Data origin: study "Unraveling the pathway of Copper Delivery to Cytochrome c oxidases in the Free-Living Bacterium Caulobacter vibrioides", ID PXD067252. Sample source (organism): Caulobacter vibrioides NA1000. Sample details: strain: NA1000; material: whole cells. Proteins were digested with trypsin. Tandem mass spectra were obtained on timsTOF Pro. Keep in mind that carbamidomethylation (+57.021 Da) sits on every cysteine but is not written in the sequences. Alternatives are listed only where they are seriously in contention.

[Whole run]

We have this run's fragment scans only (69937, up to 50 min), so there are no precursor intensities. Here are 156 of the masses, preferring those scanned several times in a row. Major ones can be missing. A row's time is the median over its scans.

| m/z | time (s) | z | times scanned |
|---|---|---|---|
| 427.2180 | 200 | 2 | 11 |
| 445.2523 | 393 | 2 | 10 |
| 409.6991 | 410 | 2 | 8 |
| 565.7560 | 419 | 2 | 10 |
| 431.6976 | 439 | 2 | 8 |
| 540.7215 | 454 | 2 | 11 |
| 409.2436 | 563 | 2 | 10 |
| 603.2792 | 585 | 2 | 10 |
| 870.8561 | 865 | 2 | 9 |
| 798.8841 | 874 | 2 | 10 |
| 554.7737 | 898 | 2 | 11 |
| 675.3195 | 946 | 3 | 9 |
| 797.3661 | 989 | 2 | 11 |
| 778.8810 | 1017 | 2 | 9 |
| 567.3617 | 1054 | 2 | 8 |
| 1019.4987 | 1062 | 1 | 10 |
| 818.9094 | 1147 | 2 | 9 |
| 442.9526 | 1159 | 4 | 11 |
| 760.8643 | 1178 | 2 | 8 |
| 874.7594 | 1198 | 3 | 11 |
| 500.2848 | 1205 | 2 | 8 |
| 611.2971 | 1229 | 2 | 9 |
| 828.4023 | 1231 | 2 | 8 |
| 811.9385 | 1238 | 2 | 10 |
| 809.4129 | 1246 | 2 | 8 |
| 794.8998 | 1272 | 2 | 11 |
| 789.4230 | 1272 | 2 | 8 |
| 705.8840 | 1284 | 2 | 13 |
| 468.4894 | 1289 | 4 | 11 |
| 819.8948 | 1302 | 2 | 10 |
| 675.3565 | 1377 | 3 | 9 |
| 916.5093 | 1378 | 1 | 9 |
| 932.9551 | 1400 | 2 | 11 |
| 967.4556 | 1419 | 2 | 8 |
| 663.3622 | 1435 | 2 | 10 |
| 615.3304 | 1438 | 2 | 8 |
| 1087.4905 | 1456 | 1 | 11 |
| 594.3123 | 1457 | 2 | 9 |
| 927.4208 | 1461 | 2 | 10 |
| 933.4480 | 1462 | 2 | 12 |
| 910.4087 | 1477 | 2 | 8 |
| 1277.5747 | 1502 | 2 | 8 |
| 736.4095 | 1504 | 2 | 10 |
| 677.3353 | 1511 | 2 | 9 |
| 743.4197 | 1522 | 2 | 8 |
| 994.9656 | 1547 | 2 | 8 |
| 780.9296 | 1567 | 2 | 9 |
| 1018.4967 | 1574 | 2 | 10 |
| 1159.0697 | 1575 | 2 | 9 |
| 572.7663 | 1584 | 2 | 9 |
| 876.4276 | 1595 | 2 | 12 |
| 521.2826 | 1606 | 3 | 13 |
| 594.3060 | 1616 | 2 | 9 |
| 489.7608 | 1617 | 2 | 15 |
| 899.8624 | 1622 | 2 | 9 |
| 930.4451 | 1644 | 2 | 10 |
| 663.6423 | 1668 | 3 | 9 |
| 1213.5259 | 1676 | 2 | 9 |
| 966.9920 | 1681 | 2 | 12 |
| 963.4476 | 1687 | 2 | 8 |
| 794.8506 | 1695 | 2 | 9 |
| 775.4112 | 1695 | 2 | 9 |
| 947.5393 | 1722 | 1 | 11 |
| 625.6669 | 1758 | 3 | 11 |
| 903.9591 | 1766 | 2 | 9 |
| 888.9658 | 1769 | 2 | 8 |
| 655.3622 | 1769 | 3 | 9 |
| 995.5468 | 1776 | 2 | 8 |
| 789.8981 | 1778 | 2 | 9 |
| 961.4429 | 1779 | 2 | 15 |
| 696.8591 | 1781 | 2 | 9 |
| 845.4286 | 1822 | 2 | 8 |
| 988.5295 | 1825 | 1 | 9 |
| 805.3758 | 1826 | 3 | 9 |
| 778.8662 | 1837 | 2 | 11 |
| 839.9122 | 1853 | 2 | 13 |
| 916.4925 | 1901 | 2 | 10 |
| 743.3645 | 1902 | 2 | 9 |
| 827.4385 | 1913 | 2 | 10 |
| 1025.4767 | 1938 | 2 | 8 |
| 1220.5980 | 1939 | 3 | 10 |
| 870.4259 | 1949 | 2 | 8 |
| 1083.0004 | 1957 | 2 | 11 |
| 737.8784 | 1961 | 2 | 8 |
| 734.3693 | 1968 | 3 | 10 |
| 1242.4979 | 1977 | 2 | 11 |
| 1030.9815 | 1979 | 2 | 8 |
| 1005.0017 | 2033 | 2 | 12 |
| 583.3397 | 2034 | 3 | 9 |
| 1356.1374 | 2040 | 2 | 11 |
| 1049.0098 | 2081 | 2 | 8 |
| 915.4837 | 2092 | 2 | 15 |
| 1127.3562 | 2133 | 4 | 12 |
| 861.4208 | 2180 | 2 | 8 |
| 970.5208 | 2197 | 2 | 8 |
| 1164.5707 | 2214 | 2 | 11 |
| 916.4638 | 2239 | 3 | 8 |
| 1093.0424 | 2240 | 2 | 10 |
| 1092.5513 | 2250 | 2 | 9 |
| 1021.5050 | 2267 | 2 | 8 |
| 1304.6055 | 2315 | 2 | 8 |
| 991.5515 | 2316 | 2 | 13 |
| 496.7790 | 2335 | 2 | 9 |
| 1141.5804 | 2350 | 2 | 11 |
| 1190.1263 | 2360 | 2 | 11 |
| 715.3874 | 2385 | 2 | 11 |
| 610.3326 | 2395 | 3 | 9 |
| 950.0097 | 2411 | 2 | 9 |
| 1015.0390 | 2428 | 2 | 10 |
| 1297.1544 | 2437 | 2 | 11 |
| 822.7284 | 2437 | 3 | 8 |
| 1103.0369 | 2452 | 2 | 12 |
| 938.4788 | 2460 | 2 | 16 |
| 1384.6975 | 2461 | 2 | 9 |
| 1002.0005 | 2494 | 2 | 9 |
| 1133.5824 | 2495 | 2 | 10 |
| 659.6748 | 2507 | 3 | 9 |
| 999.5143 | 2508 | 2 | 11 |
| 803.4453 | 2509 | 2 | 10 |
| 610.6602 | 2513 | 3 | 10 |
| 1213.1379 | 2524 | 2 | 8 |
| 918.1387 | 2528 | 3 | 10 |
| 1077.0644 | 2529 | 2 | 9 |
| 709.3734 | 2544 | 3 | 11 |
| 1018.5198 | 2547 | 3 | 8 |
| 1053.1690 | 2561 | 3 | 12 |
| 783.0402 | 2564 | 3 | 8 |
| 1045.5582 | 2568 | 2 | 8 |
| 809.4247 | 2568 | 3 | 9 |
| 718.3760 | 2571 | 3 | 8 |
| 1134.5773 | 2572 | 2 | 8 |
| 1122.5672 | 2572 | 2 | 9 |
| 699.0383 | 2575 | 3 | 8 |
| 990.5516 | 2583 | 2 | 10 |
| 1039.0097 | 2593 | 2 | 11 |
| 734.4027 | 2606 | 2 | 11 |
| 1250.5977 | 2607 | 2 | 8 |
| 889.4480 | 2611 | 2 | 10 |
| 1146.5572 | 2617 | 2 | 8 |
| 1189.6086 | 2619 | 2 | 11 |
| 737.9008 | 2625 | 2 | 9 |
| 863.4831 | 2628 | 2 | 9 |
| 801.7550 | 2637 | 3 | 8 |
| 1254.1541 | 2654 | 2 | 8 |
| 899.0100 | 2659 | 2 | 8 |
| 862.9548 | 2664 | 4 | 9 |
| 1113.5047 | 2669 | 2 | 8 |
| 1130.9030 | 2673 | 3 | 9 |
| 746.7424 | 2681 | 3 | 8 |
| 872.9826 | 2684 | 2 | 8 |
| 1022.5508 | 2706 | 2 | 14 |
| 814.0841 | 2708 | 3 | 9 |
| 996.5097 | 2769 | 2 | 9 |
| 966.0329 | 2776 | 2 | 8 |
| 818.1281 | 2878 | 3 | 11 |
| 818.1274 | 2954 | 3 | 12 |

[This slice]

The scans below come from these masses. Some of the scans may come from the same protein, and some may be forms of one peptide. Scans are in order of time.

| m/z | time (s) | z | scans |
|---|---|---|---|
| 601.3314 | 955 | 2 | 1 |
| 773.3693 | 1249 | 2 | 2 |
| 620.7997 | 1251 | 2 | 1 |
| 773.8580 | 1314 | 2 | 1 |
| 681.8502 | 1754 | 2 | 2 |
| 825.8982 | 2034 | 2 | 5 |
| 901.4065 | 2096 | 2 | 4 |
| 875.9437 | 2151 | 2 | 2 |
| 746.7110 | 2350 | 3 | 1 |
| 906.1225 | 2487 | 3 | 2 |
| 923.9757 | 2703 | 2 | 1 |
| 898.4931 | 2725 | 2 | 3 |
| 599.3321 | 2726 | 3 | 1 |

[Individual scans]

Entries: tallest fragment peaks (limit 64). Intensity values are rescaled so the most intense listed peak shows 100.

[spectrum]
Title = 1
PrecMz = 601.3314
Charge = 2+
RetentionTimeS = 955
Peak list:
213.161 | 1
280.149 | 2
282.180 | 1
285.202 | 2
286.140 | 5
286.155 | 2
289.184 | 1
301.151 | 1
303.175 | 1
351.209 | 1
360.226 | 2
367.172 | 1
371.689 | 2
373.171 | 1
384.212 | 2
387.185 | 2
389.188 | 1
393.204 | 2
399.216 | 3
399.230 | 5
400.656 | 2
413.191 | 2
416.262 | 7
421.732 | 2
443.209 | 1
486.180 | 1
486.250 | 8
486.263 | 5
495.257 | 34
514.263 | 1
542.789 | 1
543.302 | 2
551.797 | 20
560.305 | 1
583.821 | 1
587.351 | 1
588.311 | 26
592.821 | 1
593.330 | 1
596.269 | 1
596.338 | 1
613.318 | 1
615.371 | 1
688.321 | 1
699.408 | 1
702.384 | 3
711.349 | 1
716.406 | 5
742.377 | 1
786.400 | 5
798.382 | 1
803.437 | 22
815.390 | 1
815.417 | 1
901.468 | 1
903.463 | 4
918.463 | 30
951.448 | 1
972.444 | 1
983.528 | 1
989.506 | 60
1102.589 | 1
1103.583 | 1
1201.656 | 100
Assignment: VIADSKGDIQR
Estimated probability: 99%
Also possible: none close
From: methylmalonate-semialdehyde dehydrogenase (CoA acylating) (CCNA_02357, A0A0H3CA89)
Identified fragments: 213.161: b2 | 286.140: y5-NH3++ | 286.155: y2-NH3 | 301.151: KGD internal | 303.175: y2 | 387.185: IADS internal | 399.230: b4 | 416.262: y3 | 486.250: b5 | 495.257: y9++ | 514.263: y4-NH3 | 542.789: y10-H2O++ | 551.797: y10++ | 588.311: y5 | 592.821: p-NH3++ | 596.338: b6-H2O | 716.406: y6 | 786.400: b8 | 803.437: y7 | 918.463: y8 | 989.506: y9 | 1102.589: y10 | 1103.583: y10 13C | 1201.656: p

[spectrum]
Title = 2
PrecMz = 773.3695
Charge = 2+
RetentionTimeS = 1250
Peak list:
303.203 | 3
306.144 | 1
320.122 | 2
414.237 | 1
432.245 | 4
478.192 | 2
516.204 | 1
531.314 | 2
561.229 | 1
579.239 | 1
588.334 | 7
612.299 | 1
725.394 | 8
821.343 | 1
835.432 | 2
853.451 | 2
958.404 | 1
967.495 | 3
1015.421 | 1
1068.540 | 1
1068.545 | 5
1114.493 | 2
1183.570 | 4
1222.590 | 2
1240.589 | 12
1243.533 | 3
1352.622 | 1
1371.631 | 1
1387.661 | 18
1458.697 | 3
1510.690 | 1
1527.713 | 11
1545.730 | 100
Assignment: SAFGDTNQHGVEGVK
Estimated probability: 99%
Also possible: none close
From: methylmalonate-semialdehyde dehydrogenase (CoA acylating) (CCNA_02357, A0A0H3CA89)
Identified fragments: 303.203: y3 | 306.144: b3 | 320.122: FGD internal | 414.237: y4-H2O | 432.245: y4 | 478.192: b5 | 531.314: y5 | 561.229: b6-H2O | 579.239: b6 | 588.334: y6 | 725.394: y7 | 821.343: b8 | 853.451: y8 | 958.404: b9 | 967.495: y9 | 1015.421: b10 | 1068.545: y10 | 1114.493: b11 | 1183.570: y11 | 1222.590: y12-H2O | 1240.589: y12 | 1243.533: b12 | 1387.661: y13 | 1458.697: y14 | 1545.730: p

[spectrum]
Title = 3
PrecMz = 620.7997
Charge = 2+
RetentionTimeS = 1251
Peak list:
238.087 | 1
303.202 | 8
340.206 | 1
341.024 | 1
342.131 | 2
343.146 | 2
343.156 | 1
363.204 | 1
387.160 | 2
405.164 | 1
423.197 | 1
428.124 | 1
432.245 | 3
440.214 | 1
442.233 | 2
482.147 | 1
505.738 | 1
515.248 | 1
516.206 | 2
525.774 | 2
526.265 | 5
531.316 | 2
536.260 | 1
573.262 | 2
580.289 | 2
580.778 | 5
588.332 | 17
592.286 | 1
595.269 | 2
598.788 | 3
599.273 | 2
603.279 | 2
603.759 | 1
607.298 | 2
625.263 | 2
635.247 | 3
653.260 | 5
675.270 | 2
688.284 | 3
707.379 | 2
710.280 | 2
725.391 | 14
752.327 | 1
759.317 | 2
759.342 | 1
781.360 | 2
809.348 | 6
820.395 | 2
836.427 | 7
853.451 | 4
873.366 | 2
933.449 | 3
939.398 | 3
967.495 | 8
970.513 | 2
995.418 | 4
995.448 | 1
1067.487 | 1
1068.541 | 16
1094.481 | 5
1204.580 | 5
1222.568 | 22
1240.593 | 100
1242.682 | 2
Against scan 2, this peptide measures about 305.14 Da lighter. The peaks in common include that scan's y3, y4, y5, y6, y7, y8, y9 and y10. Shifted by that mass: that scan's b8 to 516.206 (b5 here), b9 to 653.260 (b6 here), b10 to 710.280 (b7 here), b11 to 809.348 (b8 here).
Assignment: GDTNQHGVEGVK
Estimated probability: 99%
Also possible: none close
From: methylmalonate-semialdehyde dehydrogenase (CoA acylating) (CCNA_02357, A0A0H3CA89)
Identified fragments: 303.202: y3 | 363.204: y7++ | 423.197: HGVE internal | 432.245: y4 | 516.206: b5 | 525.774: y10-H2O++ | 526.265: y10-NH3++ | 531.316: y5 | 588.332: y6 | 592.286: y11++ | 625.263: a6 | 635.247: b6-H2O | 653.260: b6 | 707.379: y7-H2O | 710.280: b7 | 725.391: y7 | 781.360: a8 | 809.348: b8 | 836.427: y8-NH3 | 853.451: y8 | 967.495: y9 | 995.418: b10 | 1068.541: y10 | 1094.481: b11 | 1240.593: p

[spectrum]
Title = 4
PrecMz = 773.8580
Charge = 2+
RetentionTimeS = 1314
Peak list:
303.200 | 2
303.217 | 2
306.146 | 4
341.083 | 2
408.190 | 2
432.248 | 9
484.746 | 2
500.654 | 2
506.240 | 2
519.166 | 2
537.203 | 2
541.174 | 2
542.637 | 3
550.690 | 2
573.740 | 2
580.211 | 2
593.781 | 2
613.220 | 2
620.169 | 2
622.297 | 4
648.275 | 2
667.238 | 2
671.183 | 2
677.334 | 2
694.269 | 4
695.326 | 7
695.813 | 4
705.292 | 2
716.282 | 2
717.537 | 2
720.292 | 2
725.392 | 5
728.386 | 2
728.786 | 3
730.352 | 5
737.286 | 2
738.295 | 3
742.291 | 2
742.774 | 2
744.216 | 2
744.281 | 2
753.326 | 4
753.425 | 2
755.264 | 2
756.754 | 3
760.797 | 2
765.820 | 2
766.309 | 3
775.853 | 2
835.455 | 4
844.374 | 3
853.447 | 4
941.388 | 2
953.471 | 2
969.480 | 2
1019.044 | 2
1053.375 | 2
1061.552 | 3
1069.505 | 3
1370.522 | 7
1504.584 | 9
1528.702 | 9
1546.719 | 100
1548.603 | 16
Compared with scan 2, this peptide measures about 0.98 Da heavier. Recurring here: scan 2's b3, y3, y4, y7 and y8.
Assignment: SAFGDTN[Deamidated]QHGVEGVK
Estimated probability: 75%
Also possible: none close
From: methylmalonate-semialdehyde dehydrogenase (CoA acylating) (CCNA_02357, A0A0H3CA89), if the peptide is right
Identified fragments: 303.200: y3 | 306.146: b3 | 432.248: y4 | 484.746: y9++ | 694.269: b7 | 725.392: y7 | 730.352: y14++ | 835.455: y8-H2O | 853.447: y8 | 941.388: b9-H2O | 1546.719: p

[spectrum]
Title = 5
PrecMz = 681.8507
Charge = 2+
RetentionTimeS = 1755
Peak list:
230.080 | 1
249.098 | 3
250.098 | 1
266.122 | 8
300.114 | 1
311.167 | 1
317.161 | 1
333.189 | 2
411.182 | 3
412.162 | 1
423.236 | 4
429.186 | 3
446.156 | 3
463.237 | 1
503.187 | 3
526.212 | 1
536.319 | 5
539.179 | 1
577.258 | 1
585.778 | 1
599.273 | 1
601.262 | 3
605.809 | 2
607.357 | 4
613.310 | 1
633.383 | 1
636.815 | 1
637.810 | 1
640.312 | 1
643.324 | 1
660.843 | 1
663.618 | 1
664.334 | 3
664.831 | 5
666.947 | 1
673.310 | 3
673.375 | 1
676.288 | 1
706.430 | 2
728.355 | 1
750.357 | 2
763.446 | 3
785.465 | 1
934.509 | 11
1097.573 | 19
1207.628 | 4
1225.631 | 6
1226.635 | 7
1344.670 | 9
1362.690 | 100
Assignment: HQYGNGVAIFTR
Estimated probability: 99%
Also possible: none close
From: methylmalonate-semialdehyde dehydrogenase (CoA acylating) (CCNA_02357, A0A0H3CA89)
Identified fragments: 249.098: b2-NH3 | 266.122: b2 | 411.182: b3-H2O | 412.162: b3-NH3 | 423.236: y3 | 429.186: b3 | 536.319: y4 | 607.357: y5 | 706.430: y6 | 763.446: y7 | 934.509: y9 | 1097.573: y10 | 1207.628: y11-H2O | 1225.631: y11 | 1226.635: y11 13C | 1362.690: p

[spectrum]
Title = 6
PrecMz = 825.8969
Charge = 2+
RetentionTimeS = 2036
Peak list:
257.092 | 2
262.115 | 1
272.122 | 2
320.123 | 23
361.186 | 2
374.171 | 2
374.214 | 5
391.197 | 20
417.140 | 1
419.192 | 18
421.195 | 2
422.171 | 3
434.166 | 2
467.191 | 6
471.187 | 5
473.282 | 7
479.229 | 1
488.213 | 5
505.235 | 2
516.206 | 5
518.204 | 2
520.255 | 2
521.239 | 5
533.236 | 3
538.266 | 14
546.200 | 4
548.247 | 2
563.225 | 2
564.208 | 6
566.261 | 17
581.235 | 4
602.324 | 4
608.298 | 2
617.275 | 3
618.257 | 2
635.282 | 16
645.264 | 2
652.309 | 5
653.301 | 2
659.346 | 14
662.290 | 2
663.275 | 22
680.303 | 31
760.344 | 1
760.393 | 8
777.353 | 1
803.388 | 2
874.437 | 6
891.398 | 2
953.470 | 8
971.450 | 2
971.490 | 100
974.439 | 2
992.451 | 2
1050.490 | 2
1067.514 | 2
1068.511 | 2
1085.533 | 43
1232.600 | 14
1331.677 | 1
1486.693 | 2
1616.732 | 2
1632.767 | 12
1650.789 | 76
Assignment: FGDVFNPNTGEVQAR
Estimated probability: 99%
Also possible: none close
From: methylmalonate-semialdehyde dehydrogenase (CoA acylating) (CCNA_02357, A0A0H3CA89)
Identified fragments: 272.122: GDV internal | 320.123: b3 | 361.186: VFN internal | 374.214: y3 | 391.197: a4 | 419.192: b4 | 473.282: y4 | 538.266: a5 | 548.247: b5-H2O | 566.261: b5 | 602.324: y5 | 652.309: a6 | 659.346: y6 | 662.290: b6-H2O | 663.275: b6-NH3 | 680.303: b6 | 760.393: y7 | 777.353: b7 | 874.437: y8 | 891.398: b8 | 953.470: y9-H2O | 971.490: y9 | 974.439: b9-H2O | 992.451: b9 | 1067.514: y10-H2O | 1068.511: y10-NH3 | 1085.533: y10 | 1232.600: y11 | 1331.677: y12 | 1486.693: y14-NH3 | 1650.789: p

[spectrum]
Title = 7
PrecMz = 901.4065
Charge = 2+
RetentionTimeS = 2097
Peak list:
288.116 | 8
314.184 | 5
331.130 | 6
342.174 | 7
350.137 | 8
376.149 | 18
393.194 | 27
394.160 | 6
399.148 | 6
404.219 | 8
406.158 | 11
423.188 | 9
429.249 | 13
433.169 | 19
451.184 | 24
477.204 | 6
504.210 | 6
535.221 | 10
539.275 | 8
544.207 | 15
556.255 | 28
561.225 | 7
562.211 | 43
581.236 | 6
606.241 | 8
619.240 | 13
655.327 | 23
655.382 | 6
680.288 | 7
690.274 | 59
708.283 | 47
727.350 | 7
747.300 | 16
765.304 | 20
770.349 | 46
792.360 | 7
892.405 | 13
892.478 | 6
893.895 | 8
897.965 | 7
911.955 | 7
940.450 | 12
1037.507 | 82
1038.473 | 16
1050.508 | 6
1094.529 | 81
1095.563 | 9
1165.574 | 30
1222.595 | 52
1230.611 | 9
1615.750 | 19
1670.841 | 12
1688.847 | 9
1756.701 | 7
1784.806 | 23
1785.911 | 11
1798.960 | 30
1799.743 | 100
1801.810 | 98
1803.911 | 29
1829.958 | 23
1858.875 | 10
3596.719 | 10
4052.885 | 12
Assignment: GEYTEGAGPGIDVYSMR
Estimated probability: 99%
Also possible: none close
From: methylmalonate-semialdehyde dehydrogenase (CoA acylating) (CCNA_02357, A0A0H3CA89)
Identified fragments: 350.137: b3 | 376.149: EYT-H2O internal | 393.194: y3 | 394.160: EYT internal | 423.188: a4 | 433.169: b4-H2O | 451.184: b4 | 556.255: y4 | 562.211: b5-H2O | 619.240: b6-H2O | 655.327: y5 | 680.288: a7 | 690.274: b7-H2O | 708.283: b7 | 747.300: b8-H2O | 765.304: b8 | 770.349: y6 | 892.405: p-H2O++ | 940.450: y8 | 1037.507: y9 | 1094.529: y10 | 1165.574: y11 | 1222.595: y12 | 1615.750: y15 | 1801.810: p

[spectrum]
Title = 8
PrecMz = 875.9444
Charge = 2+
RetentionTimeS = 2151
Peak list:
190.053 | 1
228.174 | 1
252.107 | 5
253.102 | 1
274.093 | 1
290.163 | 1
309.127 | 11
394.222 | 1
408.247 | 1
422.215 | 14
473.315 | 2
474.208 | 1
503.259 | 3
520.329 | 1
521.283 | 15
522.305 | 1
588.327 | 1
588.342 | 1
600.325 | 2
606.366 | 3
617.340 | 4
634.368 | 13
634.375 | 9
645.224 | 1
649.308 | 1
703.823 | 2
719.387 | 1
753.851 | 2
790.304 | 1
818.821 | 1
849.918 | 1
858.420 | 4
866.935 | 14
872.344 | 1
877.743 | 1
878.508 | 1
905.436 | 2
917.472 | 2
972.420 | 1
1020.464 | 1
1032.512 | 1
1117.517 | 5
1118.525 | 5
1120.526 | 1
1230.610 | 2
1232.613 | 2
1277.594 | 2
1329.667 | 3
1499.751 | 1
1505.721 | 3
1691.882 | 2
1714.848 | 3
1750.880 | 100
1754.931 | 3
Assignment: NHGIVLPDADMDQVVK
Estimated probability: 99%
Also possible: none close
From: methylmalonate-semialdehyde dehydrogenase (CoA acylating) (CCNA_02357, A0A0H3CA89)
Identified fragments: 252.107: b2 | 309.127: b3 | 394.222: a4 | 422.215: b4 | 473.315: y4 | 521.283: b5 | 588.342: y5 | 617.340: b6-NH3 | 634.368: b6 | 703.823: b13++ | 719.387: y6 | 866.935: p-H2O++ | 905.436: y8 | 917.472: b9 | 1020.464: y9 | 1032.512: b10 | 1117.517: y10 | 1118.525: y10 13C | 1230.610: y11 | 1329.667: y12 | 1499.751: y14 | 1505.721: b14 | 1750.880: p

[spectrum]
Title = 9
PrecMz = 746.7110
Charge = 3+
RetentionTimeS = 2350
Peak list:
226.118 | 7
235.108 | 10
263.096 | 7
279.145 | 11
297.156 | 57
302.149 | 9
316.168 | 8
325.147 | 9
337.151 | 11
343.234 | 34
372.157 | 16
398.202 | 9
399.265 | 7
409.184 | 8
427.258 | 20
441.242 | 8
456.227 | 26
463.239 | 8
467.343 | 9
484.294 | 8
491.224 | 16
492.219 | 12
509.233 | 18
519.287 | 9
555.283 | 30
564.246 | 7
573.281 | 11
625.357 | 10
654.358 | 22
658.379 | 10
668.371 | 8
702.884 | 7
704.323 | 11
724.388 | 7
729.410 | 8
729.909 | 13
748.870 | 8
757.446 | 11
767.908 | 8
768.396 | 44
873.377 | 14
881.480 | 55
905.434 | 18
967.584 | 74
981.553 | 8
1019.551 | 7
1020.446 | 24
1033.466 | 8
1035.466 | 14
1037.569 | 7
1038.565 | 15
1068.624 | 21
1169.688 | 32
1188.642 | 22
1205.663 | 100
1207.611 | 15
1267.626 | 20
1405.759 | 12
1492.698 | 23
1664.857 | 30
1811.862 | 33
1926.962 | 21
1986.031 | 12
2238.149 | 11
Assignment: LAELM[Oxidation]MEAGAPAGVLNVVHGDK
Estimated probability: 55%
Also possible: LAELMM[Oxidation]EAGAPAGVLNVVHGDK (30%)
The site of the modification is ambiguous.
From: methylmalonate-semialdehyde dehydrogenase (CoA acylating) (CCNA_02357, A0A0H3CA89)
Identified fragments for the leading candidate: 226.118: GAP internal | 297.156: AGAP internal | 409.184: VHGD internal | 427.258: b4 | 441.242: y8++ | 456.227: y4 | 519.287: y10++ | 555.283: y5 | 654.358: y6 | 702.884: y15++ | 768.396: y7 | 881.480: y8 | 1019.551: y10-H2O | 1033.466: b10 | 1037.569: y10 | 1188.642: y12-NH3 | 1205.663: y12 | 1664.857: y17 | 1811.862: y18

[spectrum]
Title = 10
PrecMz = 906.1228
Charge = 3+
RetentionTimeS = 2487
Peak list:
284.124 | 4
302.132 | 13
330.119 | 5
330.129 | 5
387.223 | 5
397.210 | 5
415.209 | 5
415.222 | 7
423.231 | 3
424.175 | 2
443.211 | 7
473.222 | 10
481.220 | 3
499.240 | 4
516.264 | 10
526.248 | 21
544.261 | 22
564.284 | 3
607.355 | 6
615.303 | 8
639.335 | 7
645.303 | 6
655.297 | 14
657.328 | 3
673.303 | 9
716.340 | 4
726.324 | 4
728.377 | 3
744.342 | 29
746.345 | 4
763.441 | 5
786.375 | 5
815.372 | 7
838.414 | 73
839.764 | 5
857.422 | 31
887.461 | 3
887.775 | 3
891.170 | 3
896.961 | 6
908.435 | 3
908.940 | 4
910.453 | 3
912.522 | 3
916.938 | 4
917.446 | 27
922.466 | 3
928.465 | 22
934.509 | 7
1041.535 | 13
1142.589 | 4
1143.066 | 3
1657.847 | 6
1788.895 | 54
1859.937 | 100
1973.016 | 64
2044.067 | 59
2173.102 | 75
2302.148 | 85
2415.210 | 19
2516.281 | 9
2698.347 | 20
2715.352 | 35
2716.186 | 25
Compared with scan 5, the neutral mass is about 1353.66 Da heavier. Shared peaks include that scan's y3, y5, y7 and y9.
Assignment: AETLEEAIALPSEHQYGNGVAIFTR
Estimated probability: 99%
Also possible: none close
From: methylmalonate-semialdehyde dehydrogenase (CoA acylating) (CCNA_02357, A0A0H3CA89)
Identified fragments: 284.124: b3-H2O | 302.132: b3 | 330.129: EEA internal | 387.223: a4 | 397.210: b4-H2O | 415.222: b4 | 423.231: y3 | 443.211: LEEA internal | 473.222: ETLE internal | 516.264: a5 | 526.248: b5-H2O | 544.261: b5 | 607.355: y5 | 655.297: b6-H2O | 673.303: b6 | 716.340: a7 | 726.324: b7-H2O | 744.342: b7 | 763.441: y7 | 838.414: y15++ | 857.422: b8 | 910.453: b9-H2O | 928.465: b9 | 934.509: y9 | 1041.535: b10 | 1142.589: y21-H2O++ | 1143.066: y21-NH3++ | 1788.895: y16 | 1859.937: y17 | 1973.016: y18 | 2044.067: y19 | 2173.102: y20 | 2302.148: y21 | 2415.210: y22 | 2516.281: y23

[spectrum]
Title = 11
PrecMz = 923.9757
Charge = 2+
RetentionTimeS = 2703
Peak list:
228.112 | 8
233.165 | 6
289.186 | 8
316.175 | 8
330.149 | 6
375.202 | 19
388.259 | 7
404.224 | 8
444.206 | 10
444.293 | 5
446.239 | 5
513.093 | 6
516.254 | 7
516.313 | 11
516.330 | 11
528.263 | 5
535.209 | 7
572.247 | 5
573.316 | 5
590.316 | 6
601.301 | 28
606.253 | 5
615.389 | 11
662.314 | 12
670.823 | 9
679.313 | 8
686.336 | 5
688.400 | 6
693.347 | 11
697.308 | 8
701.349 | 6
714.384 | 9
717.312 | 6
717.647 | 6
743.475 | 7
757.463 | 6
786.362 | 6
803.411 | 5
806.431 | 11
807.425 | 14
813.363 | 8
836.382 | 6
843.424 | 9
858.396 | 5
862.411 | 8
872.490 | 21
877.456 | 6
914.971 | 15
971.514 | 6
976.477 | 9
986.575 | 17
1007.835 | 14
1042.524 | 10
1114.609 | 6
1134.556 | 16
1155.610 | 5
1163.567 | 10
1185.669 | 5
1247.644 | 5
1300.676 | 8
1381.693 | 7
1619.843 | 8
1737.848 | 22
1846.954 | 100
Assignment: VQFATDAELDAAVQVAAK
Estimated probability: 99%
Also possible: none close
From: methylmalonate-semialdehyde dehydrogenase (CoA acylating) (CCNA_02357, A0A0H3CA89)
Identified fragments: 289.186: y3 | 375.202: b3 | 388.259: y4 | 446.239: b4 | 516.313: y5 | 615.389: y6 | 662.314: b6 | 757.463: y8 | 872.490: y9 | 914.971: p-H2O++ | 1114.609: y11 | 1185.669: y12 | 1300.676: y13 | 1619.843: y16 | 1846.954: p
Apparently also in the isolation window: ALMGEVIEQALNETTTK, 2+, precursor 924.47. Ions: 601.301: b6 | 714.384: b7 | 806.431: y7 | 843.424: b8 | 1042.524: b10 | 1155.610: b11 | 1247.644: y11

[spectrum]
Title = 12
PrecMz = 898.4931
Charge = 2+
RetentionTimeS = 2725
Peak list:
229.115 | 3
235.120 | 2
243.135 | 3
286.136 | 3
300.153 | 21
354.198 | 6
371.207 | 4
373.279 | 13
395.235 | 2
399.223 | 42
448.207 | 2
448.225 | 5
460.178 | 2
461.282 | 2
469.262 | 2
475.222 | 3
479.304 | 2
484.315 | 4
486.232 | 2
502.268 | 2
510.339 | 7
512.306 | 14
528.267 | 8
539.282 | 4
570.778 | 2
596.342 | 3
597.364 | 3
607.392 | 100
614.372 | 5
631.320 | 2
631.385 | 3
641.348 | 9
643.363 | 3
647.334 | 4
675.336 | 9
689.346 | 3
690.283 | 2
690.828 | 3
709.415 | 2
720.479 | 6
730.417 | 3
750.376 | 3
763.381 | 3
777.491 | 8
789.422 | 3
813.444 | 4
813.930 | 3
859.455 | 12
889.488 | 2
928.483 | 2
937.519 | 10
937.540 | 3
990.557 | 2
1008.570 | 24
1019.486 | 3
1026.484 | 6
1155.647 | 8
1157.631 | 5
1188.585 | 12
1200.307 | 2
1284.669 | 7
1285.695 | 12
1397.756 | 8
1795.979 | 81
Assignment: GLEVIEFACGIPHILK
Estimated probability: 99%
Also possible: none close
From: methylmalonate-semialdehyde dehydrogenase (CoA acylating) (CCNA_02357, A0A0H3CA89)
Identified fragments: 235.120: PH internal | 243.135: LE internal | 300.153: b3 | 373.279: y3 | 399.223: b4 | 461.282: IPHI internal | 469.262: y8++ | 484.315: a5 | 510.339: y4 | 512.306: b5 | 607.392: y5 | 641.348: b6 | 720.479: y6 | 777.491: y7 | 813.444: y14++ | 859.455: b8 | 889.488: p-H2O++ | 937.519: y8 | 1008.570: y9 | 1019.486: b9 | 1155.647: y10 | 1284.669: y11 | 1397.756: y12 | 1795.979: p

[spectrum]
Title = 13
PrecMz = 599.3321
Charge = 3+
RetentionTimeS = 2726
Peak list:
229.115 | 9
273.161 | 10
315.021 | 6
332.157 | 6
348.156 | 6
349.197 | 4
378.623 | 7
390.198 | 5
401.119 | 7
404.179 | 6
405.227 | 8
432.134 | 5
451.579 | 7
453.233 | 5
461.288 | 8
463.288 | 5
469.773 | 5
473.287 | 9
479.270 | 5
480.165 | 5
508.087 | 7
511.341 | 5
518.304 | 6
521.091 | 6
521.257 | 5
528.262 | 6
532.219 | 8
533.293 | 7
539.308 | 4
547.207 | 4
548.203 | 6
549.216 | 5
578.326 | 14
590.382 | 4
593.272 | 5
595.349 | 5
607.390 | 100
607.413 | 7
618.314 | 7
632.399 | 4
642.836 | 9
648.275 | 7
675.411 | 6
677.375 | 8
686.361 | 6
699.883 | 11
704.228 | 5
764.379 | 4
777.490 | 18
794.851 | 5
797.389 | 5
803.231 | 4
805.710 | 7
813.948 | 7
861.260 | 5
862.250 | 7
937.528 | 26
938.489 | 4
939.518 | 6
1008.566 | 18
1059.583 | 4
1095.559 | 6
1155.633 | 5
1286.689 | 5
Same neutral mass as scan 12, at another charge and at about the same time. The peaks in common include that scan's y5, y7, y8, y9 and y10.
Assignment: GLEVIEFACGIPHILK
Estimated probability: 90%
Also possible: none close
From: methylmalonate-semialdehyde dehydrogenase (CoA acylating) (CCNA_02357, A0A0H3CA89)
Identified fragments: 348.156: EFA internal | 405.227: GIPH internal | 461.288: IPHI internal | 578.326: y10++ | 607.390: y5 | 642.836: y11++ | 777.490: y7 | 937.528: y8 | 1008.566: y9 | 1155.633: y10

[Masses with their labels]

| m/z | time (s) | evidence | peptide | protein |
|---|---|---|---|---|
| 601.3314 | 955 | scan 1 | VIADSKGDIQR | methylmalonate-semialdehyde dehydrogenase (CoA acylating) (A0A0H3CA89) |
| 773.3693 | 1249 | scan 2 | SAFGDTNQHGVEGVK | methylmalonate-semialdehyde dehydrogenase (CoA acylating) (A0A0H3CA89) |
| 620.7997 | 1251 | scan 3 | GDTNQHGVEGVK | methylmalonate-semialdehyde dehydrogenase (CoA acylating) (A0A0H3CA89) |
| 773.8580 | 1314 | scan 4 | SAFGDTN[Deamidated]QHGVEGVK (uncertain) | methylmalonate-semialdehyde dehydrogenase (CoA acylating) (A0A0H3CA89), if the peptide is right |
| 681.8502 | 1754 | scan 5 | HQYGNGVAIFTR | methylmalonate-semialdehyde dehydrogenase (CoA acylating) (A0A0H3CA89) |
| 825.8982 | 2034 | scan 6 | FGDVFNPNTGEVQAR | methylmalonate-semialdehyde dehydrogenase (CoA acylating) (A0A0H3CA89) |
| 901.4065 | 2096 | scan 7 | GEYTEGAGPGIDVYSMR | methylmalonate-semialdehyde dehydrogenase (CoA acylating) (A0A0H3CA89) |
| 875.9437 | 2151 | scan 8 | NHGIVLPDADMDQVVK | methylmalonate-semialdehyde dehydrogenase (CoA acylating) (A0A0H3CA89) |
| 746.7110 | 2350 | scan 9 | LAELM[Oxidation]MEAGAPAGVLNVVHGDK (site uncertain) | methylmalonate-semialdehyde dehydrogenase (CoA acylating) (A0A0H3CA89) |
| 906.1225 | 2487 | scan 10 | AETLEEAIALPSEHQYGNGVAIFTR | methylmalonate-semialdehyde dehydrogenase (CoA acylating) (A0A0H3CA89) |
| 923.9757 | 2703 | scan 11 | VQFATDAELDAAVQVAAK | methylmalonate-semialdehyde dehydrogenase (CoA acylating) (A0A0H3CA89) |
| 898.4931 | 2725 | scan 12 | GLEVIEFACGIPHILK | methylmalonate-semialdehyde dehydrogenase (CoA acylating) (A0A0H3CA89) |
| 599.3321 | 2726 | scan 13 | GLEVIEFACGIPHILK | methylmalonate-semialdehyde dehydrogenase (CoA acylating) (A0A0H3CA89) |

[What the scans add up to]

- Scans 1, 2, 3, 5, 6, 7, 8, 9, 10, 11, 12 and 13: 11 peptides of methylmalonate-semialdehyde dehydrogenase (CoA acylating) (CCNA_02357, A0A0H3CA89). These scans cover residues 20-52, 94-137, 185-206, 252-267, 394-418 and 456-470 of its 498 residues. Scan 4 may belong here too.